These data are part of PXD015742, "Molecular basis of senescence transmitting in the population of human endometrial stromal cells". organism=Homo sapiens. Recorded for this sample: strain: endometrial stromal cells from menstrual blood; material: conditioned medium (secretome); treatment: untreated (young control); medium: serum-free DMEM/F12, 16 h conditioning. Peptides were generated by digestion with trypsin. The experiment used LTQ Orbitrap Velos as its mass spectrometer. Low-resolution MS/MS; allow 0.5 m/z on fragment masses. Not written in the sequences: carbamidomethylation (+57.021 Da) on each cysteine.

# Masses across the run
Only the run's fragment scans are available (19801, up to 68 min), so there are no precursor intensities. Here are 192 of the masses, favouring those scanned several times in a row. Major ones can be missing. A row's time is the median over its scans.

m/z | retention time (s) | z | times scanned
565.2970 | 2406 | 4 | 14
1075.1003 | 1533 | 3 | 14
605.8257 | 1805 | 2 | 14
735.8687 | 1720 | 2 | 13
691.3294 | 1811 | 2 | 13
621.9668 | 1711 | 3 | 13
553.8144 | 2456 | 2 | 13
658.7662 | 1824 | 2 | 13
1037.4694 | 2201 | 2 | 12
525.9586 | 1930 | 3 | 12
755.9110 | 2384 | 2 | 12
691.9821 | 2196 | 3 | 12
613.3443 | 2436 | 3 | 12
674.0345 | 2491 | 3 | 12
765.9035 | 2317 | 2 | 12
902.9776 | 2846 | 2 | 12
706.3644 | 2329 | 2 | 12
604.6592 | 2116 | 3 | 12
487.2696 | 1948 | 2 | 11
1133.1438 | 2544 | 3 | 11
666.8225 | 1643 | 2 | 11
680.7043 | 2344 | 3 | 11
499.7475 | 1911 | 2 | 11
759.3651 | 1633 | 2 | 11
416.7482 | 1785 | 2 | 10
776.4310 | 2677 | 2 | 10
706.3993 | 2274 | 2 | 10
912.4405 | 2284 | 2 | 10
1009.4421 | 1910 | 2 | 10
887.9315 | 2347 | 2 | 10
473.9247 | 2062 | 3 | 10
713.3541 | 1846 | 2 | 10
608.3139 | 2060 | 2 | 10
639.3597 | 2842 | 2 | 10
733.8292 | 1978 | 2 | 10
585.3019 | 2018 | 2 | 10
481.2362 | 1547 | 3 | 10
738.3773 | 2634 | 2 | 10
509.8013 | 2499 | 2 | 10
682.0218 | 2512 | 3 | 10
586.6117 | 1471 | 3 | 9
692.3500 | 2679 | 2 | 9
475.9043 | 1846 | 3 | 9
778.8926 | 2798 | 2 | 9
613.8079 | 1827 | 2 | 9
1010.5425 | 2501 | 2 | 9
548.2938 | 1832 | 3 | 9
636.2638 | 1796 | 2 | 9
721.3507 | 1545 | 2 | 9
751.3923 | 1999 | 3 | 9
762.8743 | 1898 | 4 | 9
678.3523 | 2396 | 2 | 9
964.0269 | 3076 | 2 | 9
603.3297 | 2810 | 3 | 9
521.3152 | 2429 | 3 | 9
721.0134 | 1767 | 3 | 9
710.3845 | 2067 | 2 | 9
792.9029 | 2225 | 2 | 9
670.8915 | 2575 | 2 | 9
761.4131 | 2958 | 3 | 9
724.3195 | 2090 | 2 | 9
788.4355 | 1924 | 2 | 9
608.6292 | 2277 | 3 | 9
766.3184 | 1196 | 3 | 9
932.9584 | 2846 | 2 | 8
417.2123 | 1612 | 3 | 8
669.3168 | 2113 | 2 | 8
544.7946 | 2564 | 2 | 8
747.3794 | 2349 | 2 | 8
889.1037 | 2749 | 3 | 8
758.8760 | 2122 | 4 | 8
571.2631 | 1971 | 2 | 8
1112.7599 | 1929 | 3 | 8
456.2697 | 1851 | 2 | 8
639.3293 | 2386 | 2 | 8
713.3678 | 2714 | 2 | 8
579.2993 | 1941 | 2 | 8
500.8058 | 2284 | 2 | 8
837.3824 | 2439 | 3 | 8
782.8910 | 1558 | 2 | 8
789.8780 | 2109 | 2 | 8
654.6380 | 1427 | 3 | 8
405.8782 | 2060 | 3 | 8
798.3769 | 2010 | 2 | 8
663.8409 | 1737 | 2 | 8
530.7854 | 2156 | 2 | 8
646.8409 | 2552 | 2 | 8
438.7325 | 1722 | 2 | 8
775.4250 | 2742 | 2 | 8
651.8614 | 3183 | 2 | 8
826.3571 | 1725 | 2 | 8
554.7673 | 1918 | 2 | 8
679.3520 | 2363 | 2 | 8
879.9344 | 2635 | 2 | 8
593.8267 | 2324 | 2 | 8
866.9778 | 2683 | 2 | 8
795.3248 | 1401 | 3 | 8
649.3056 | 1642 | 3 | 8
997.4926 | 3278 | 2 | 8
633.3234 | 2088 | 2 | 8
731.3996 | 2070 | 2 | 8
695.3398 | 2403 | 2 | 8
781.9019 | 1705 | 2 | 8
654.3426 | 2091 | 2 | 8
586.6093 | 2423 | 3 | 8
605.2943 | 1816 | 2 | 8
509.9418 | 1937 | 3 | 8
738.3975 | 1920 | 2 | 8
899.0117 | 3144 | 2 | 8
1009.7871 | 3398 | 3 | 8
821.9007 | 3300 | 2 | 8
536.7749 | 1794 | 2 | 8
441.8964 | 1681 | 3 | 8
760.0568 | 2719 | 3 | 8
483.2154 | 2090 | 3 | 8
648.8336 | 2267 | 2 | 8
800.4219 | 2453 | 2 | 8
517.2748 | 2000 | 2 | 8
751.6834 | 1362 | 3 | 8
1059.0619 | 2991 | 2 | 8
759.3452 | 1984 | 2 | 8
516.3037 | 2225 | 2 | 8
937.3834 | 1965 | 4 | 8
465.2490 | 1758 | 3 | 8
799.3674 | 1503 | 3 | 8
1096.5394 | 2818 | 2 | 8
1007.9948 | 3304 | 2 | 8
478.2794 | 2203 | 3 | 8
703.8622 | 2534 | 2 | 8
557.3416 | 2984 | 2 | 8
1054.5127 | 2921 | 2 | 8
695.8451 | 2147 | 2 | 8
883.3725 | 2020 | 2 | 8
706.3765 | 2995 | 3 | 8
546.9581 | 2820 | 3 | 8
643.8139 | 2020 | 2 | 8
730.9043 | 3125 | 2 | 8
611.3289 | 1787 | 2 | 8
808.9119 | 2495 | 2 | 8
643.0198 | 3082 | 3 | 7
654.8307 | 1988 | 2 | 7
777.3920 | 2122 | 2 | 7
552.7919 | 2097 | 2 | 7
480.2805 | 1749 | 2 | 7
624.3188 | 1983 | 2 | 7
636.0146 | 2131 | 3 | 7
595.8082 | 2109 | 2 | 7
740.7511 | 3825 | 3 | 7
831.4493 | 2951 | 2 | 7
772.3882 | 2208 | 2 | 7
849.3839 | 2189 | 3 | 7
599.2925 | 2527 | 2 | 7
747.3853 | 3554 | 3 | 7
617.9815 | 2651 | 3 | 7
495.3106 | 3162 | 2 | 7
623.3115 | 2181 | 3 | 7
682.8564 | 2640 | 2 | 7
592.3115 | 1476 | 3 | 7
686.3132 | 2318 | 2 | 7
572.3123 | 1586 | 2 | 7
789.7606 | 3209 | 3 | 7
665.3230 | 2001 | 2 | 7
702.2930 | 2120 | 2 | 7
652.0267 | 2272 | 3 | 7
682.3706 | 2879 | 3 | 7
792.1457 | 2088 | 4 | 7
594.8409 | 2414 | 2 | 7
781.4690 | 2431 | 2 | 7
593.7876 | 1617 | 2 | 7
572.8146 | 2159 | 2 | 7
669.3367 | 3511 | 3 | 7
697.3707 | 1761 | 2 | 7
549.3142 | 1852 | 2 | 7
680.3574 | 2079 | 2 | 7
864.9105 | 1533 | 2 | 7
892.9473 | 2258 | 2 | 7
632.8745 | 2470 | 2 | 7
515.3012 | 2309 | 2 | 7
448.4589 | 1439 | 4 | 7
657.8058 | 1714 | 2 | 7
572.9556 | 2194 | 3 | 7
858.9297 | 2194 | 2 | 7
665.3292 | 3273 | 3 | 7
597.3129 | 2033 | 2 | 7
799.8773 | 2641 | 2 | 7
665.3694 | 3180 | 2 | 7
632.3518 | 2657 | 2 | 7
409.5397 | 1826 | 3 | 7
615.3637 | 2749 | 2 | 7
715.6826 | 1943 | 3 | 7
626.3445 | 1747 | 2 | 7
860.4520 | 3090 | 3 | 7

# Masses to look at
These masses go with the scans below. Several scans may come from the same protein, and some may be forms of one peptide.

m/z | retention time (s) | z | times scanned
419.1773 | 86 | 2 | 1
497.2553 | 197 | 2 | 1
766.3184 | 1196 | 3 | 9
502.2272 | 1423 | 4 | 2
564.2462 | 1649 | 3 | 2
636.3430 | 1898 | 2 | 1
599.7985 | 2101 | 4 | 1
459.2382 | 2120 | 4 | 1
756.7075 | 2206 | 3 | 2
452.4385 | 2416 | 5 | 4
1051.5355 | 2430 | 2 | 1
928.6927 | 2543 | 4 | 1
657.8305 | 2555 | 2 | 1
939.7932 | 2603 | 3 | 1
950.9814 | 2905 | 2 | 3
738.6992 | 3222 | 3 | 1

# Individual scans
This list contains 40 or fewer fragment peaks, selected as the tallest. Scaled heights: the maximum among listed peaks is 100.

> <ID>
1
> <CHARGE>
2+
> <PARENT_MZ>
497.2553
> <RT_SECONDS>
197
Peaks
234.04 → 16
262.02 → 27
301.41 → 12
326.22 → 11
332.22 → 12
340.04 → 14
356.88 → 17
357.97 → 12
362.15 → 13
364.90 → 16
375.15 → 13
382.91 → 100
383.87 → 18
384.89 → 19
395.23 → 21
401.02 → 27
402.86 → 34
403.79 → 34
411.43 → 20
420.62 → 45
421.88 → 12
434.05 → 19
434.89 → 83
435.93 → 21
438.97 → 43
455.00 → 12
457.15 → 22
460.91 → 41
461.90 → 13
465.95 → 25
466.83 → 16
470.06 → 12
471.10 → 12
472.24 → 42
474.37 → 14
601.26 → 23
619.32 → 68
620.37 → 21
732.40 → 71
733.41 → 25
Ions assigned: 262.02 y2+; 375.15 y3+; 472.24 b4+; 619.32 b5+; 732.40 b6+; 601.26 b5-H2O+; 326.22 b3-NH3+ or y5++; 620.37 b5+ isotope; 733.41 b6+ isotope
Best match: DAREFIDK [50%]; else DAREFLDK [50%]
From: Microtubule-associated serine/threonine-protein kinase 3 (MAST3, O60307) (or a close relative)

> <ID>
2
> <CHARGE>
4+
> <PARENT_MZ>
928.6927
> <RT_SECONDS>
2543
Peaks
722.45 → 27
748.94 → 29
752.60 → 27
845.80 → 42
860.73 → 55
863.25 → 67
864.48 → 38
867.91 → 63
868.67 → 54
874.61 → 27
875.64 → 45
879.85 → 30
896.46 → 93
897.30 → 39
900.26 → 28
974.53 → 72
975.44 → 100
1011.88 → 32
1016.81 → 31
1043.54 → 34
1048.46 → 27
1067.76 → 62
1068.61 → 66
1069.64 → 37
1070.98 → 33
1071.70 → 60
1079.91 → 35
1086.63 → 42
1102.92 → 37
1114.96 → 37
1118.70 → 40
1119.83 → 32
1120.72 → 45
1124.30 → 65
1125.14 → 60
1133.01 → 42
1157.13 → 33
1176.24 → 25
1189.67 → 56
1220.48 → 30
Ions assigned: 722.45 y6+; 1120.72 y10+; 896.46 y17++; 975.44 y19++; 1067.76 y21++; 874.61 y26+++; 748.94 y22-H2O+++
Best match: EDAGEYECHASNSQGQASASAKITVVDALHEIPVK [90%]
From: Insulin-like growth factor-binding protein 7 (IGFBP7, Q16270)

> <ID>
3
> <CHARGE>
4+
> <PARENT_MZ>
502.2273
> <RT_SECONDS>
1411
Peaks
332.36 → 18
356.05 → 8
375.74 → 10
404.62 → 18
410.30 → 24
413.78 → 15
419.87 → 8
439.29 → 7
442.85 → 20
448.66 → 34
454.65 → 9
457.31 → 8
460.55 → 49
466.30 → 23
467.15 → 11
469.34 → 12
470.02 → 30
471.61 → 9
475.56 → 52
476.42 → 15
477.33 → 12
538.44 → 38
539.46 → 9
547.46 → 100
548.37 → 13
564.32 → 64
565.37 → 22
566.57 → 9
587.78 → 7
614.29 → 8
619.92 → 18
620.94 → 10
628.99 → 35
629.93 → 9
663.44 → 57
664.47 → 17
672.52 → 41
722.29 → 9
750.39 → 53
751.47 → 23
Ions assigned: 477.33 y4+; 564.32 y5+; 663.44 y6+; 332.36 y6++; 750.39 y7+; 375.74 y7++; 457.31 y8++; 547.46 b9++; 628.99 b10++; 419.87 b10+++; 672.52 b11++; 538.44 b9-H2O++; 619.92 b10-H2O++; 565.37 y5+ isotope; 664.47 y6+ isotope; 751.47 y7+ isotope
Best match: QDKHYGYNSYSVSNSEK [99%]
From: Cathepsin B (CTSB, P07858)

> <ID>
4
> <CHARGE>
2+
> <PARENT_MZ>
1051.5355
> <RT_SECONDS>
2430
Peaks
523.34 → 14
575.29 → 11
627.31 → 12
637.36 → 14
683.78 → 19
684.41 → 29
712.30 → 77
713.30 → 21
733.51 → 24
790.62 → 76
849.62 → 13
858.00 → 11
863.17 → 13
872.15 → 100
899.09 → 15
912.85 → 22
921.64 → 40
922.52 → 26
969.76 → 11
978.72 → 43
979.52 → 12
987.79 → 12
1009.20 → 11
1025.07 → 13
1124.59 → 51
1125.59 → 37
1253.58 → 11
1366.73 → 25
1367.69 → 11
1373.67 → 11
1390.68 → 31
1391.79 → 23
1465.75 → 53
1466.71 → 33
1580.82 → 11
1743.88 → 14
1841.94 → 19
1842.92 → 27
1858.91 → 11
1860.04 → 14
Ions assigned: 523.34 y4+; 637.36 y5+; 849.62 y7+; 1390.68 y12+; 1858.91 y16+; 575.29 b5+; 712.30 b6+; 922.52 b8+; 1124.59 b10+; 1253.58 b11+; 627.31 b11++; 1366.73 b12+; 683.78 b12++; 1465.75 b13+; 733.51 b13++; 790.62 b14++; 872.15 b15++; 1841.94 b16+; 921.64 b16++; 1373.67 y12-NH3+; 1743.88 y15-H2O+; 684.41 a6+; 978.72 b17++ or y8+; 713.30 b6+ isotope; 1125.59 b10+ isotope; 1367.69 b12+ isotope; 1391.79 y12+ isotope; 1466.71 b13+ isotope; 1860.04 y16+ isotope
Best match: SRPSFHPLSDELVNYVNK [99%]
From: Cathepsin B (CTSB, P07858)

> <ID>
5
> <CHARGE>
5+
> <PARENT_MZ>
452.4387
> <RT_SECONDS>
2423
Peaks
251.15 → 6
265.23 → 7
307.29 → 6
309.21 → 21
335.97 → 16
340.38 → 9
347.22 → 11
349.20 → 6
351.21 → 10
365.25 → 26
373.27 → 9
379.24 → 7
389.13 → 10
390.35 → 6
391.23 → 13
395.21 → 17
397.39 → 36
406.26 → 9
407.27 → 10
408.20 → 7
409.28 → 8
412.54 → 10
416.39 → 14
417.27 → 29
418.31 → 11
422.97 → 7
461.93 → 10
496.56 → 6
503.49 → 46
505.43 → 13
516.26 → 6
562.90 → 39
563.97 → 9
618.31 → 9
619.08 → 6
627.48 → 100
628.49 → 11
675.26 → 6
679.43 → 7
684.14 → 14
Against scan 4, this peptide measures about 156.10 Da heavier. The peaks in common include that scan's b11++ and b12++. Shifted by that mass: that scan's y4+ to 679.43 (y5+ here).
Ions assigned: 417.27 y3+; 516.26 y4+; 679.43 y5+; 340.38 y5++; 397.39 y6++; 503.49 y8++; 461.93 b8++; 505.43 b9++; 562.90 b10++; 627.48 b11++; 684.14 b12++; 618.31 b11-H2O++; 418.31 y3+ isotope
Best match: SRPSFHPLSDELVNYVNKR [99%]
From: Cathepsin B (CTSB, P07858)

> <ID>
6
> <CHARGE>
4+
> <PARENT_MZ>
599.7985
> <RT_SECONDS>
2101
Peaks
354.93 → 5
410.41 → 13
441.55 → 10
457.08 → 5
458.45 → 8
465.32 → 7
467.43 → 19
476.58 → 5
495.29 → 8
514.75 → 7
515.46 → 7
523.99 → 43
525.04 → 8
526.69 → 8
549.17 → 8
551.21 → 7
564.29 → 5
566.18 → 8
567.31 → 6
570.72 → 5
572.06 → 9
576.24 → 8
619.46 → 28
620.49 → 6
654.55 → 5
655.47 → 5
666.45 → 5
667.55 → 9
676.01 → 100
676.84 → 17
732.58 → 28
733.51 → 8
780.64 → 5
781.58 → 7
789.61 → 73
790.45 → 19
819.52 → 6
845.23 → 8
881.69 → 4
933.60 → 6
Ions assigned: 458.45 y3+; 667.55 y11++; 572.06 y4+ or y14-H2O+++
Best match: SDDLPHWVLSAMKCLANWPR [90%]
From: DEP domain-containing protein 1A (DEPDC1, Q5TB30)

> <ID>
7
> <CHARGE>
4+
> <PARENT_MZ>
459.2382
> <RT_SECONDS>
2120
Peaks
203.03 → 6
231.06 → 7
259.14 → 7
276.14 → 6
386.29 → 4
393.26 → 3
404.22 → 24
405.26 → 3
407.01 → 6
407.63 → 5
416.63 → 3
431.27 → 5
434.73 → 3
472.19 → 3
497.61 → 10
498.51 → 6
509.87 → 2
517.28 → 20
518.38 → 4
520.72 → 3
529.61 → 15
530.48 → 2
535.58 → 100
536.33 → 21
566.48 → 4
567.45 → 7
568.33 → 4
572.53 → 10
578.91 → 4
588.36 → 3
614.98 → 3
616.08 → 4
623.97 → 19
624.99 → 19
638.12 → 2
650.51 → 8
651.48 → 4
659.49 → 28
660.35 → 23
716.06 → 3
Ions assigned: 404.22 y4+; 529.61 y11++; 572.53 y6+ or y12++; 405.26 y4+ isotope
Best match: ALSMSLSSDILSGAPTAGR [50%]
From: Putative uncharacterized protein encoded by MAPKAPK5-AS1 (MAPKAPK5-AS1, Q8N8E1), if the peptide is right

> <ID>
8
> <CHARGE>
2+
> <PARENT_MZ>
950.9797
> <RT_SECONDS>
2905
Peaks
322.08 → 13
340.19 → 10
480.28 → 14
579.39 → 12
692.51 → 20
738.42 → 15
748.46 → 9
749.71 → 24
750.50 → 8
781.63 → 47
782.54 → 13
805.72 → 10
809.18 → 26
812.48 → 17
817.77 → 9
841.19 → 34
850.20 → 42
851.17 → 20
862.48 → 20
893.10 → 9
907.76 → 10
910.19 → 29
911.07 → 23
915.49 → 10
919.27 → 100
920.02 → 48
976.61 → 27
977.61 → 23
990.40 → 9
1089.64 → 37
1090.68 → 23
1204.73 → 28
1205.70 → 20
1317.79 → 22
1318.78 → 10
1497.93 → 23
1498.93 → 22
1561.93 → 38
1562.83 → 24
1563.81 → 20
Ions assigned: 480.28 y4+; 579.39 y5+; 692.51 y6+; 805.72 y7+; 862.48 y8+; 976.61 y9+; 1089.64 y10+; 1204.73 y11+; 1317.79 y12+; 1561.93 y14+; 781.63 y14++; 850.20 y15++; 907.76 y16++; 340.19 b3+; 812.48 b7+; 841.19 y15-H2O++; 322.08 b3-H2O+; 1090.68 y10+ isotope; 1205.70 y11+ isotope; 1318.78 y12+ isotope; 1562.83 y14+ isotope
Best match: SDHPM[Oxidation]IDINGIIVFGTR [99%]
From: Collagen alpha-1(V) chain (COL5A1, P20908)

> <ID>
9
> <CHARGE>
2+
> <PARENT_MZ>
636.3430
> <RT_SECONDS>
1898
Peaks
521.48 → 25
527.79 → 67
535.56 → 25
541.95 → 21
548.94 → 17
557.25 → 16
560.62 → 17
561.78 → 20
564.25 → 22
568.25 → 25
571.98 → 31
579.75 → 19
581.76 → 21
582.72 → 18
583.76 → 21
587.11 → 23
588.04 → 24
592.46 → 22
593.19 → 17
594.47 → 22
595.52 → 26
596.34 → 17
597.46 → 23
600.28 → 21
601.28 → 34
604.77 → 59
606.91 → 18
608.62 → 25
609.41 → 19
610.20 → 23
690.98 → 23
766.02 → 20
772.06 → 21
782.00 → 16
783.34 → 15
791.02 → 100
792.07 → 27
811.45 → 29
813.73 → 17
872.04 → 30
Ions assigned: 597.46 y5+
Best match: KLSAAGM[Oxidation]HEALK [55%]
From: 5-hydroxytryptamine receptor 7 (HTR7, P34969), if the peptide is right

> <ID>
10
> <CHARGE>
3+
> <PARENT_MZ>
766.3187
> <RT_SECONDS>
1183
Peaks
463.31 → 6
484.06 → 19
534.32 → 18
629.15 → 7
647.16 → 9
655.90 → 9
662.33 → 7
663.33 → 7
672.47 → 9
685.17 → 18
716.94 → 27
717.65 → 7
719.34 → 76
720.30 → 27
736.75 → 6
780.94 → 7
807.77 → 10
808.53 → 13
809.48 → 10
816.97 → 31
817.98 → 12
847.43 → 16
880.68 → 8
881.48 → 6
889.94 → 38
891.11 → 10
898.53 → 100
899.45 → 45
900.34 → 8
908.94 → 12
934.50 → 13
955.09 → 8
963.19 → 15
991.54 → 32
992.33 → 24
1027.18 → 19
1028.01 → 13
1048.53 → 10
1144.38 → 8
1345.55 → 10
Ions assigned: 463.31 y5+; 534.32 y6+; 662.33 y7+; 719.34 y8+; 847.43 y9+; 934.50 y10+; 1048.53 y11+; 672.47 y14++; 816.97 y16++; 898.53 y17++; 963.19 y18++; 991.54 y19++; 1027.18 y20++; 685.17 y20+++; 663.33 y14-H2O++; 647.16 b6-H2O+; 1144.38 b10-H2O+; 1345.55 b12-H2O+; 716.94 b13-H2O++; 780.94 b14-H2O++; 908.94 b17-H2O++; 720.30 y8+ isotope
Best match: EDAGEYECHASNSQGQASASAK [99%]
From: Insulin-like growth factor-binding protein 7 (IGFBP7, Q16270)

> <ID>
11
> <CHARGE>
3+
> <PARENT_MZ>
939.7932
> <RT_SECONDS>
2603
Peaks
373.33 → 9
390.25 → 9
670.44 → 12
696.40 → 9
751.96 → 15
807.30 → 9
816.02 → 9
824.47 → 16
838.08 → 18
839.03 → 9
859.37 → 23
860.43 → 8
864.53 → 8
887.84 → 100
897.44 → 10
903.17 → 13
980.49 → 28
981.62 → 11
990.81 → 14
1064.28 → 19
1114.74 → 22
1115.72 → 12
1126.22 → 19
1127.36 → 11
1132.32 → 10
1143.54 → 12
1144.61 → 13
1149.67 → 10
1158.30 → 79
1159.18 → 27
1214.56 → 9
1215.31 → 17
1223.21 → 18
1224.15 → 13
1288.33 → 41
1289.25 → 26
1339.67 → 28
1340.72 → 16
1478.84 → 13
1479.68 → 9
Ions assigned: 373.33 y3+; 696.40 y5+; 824.47 y6+; 980.49 y8+; 1143.54 y9+; 1339.67 y11+; 670.44 y11++; 751.96 y12++; 897.44 y14++; 990.81 y16++; 1064.28 y17++; 1114.74 y18++; 1158.30 y19++; 1288.33 y21++; 859.37 y21+++; 390.25 b3+; 838.08 b14++; 1223.21 b20++; 816.02 y13++ or b20+++; 981.62 y8+ isotope; 1340.72 y11+ isotope
Best match: IEFISTM[Oxidation]EGYKYPVYGVQWHPEK [99%]
From: Gamma-glutamyl hydrolase (GGH, Q92820)

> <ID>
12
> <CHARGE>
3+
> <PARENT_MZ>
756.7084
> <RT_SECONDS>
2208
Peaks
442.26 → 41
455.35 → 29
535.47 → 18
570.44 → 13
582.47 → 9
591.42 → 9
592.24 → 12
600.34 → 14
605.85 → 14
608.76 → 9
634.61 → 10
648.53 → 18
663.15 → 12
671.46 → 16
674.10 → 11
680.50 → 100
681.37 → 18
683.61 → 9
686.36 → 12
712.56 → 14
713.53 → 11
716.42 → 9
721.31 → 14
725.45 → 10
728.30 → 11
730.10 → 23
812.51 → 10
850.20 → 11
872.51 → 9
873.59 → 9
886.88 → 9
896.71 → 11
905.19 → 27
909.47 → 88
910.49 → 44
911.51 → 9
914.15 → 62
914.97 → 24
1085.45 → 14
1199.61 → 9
Ions assigned: 442.26 y4+; 570.44 y5+; 683.61 y6+; 812.51 y7+; 909.47 y8+; 455.35 y8++; 535.47 y9++; 592.24 y10++; 1085.45 b9+; 1199.61 b10+; 600.34 b10++; 680.50 b11++; 850.20 b14++; 914.15 b15++; 591.42 b10-H2O++; 671.46 b11-H2O++; 910.49 y8+ isotope
Best match: KFTTM[Oxidation]M[Oxidation]VTLNCPELQPPTK [90%]
From: Gremlin-1 (GREM1, O60565)

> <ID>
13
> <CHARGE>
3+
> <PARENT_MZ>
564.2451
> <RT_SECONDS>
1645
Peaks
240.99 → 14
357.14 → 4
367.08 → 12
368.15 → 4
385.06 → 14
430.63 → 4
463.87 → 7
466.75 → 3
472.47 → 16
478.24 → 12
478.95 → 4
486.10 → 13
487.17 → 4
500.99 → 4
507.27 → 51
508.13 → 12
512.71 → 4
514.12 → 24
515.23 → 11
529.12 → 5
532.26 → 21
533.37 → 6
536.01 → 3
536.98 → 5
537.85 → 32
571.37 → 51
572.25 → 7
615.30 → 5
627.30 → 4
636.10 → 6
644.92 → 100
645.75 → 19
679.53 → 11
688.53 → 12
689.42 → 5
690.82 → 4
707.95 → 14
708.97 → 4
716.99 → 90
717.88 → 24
Ions assigned: 532.26 y4+; 507.27 y8++; 571.37 y9++; 644.92 y10++; 688.53 y11++; 716.99 y12++; 478.24 y12+++; 707.95 y12-H2O++; 240.99 b2-H2O+; 385.06 b4-H2O+; 679.53 y5+ or y11-H2O++; 533.37 y4+ isotope
Best match: EEGSFQSCSFCKPK [99%]
From: Gremlin-1 (GREM1, O60565)

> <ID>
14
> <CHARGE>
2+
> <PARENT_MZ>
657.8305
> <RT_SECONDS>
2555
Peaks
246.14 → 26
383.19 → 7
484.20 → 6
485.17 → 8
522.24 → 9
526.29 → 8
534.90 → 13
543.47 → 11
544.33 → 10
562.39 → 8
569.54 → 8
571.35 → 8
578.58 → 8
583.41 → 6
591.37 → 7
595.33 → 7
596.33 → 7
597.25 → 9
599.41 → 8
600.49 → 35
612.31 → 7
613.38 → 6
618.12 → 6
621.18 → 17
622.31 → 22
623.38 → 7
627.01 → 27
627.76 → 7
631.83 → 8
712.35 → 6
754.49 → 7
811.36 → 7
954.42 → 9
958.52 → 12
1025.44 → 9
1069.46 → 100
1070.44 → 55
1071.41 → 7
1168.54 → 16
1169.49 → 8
Ions assigned: 246.14 y2+; 621.18 y5+; 622.31 y11++; 484.20 b5+; 597.25 b6+; 1069.46 b10+; 1070.44 b10+ isotope
Best match: AEPVSLPCTNAR [90%]
From: Sal-like protein 3 (SALL3, Q9BXA9)

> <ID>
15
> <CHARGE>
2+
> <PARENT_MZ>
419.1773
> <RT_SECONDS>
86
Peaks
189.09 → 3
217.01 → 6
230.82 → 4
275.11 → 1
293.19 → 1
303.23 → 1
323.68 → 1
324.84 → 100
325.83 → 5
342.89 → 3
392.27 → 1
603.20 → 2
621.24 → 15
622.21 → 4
Ions assigned: 621.24 y5+; 217.01 b2+; 189.09 a2+; 622.21 y5+ isotope
Best match: SESEEEK [60%]
From: Gamma-glutamyl hydrolase (GGH, Q92820), if the peptide is right

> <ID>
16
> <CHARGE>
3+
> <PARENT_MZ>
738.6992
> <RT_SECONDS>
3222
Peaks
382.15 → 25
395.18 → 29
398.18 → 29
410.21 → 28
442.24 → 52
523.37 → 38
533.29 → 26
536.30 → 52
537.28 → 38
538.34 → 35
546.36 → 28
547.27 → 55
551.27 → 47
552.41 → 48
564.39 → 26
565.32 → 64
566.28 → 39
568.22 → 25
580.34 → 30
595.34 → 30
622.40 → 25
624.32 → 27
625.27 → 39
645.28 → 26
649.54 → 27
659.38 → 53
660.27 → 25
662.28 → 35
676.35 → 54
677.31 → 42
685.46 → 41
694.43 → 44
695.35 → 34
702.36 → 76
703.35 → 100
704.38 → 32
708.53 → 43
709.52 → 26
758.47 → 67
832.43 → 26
Ions assigned: 547.27 y4+; 662.28 y5+; 832.43 y7+; 568.22 y10++; 685.46 y12++; 546.36 b5+; 659.38 b6+; 758.47 b7+; 645.28 y5-NH3+; 660.27 b6+ isotope
Best match: VYAIVLVSAYTSDLGDENER [90%]
From: Serine hydrolase RBBP9 (RBBP9, O75884)

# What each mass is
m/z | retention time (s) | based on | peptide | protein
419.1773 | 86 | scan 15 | SESEEEK (uncertain) | GGH, if the peptide is right
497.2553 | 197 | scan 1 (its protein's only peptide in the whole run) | DAREFIDK (I or L uncertain) | MAST3 (or a close relative) (rests on one peptide)
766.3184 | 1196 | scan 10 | EDAGEYECHASNSQGQASASAK | IGFBP7
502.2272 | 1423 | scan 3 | QDKHYGYNSYSVSNSEK | CTSB
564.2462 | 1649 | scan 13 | EEGSFQSCSFCKPK | GREM1
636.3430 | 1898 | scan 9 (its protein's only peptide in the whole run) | KLSAAGM[Oxidation]HEALK (uncertain) | HTR7, if the peptide is right (rests on one peptide)
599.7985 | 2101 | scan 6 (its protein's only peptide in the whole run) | SDDLPHWVLSAMKCLANWPR | DEPDC1 (rests on one peptide)
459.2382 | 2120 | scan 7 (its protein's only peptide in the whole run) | ALSMSLSSDILSGAPTAGR (only a guess) | MAPKAPK5-AS1, if the peptide is right (rests on one peptide)
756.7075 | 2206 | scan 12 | KFTTM[Oxidation]M[Oxidation]VTLNCPELQPPTK | GREM1
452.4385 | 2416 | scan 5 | SRPSFHPLSDELVNYVNKR | CTSB
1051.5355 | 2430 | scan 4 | SRPSFHPLSDELVNYVNK | CTSB
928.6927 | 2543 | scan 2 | EDAGEYECHASNSQGQASASAKITVVDALHEIPVK | IGFBP7
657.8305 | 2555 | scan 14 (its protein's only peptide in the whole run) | AEPVSLPCTNAR | SALL3 (rests on one peptide)
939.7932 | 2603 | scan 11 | IEFISTM[Oxidation]EGYKYPVYGVQWHPEK | GGH
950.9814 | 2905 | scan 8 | SDHPM[Oxidation]IDINGIIVFGTR | COL5A1
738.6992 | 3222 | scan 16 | VYAIVLVSAYTSDLGDENER | RBBP9

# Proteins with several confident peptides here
- Scans 2 and 10: 2 peptides of Insulin-like growth factor-binding protein 7 (IGFBP7, Q16270). These scans cover residues 241-275 of its 282 residues.
- Scans 3, 4 and 5: 3 peptides of Cathepsin B (CTSB, P07858). These scans cover residues 19-37 and 221-237 of its 339 residues.
- Scans 12 and 13: 2 peptides of Gremlin-1 (GREM1, O60565). These scans cover residues 134-166 of its 184 residues.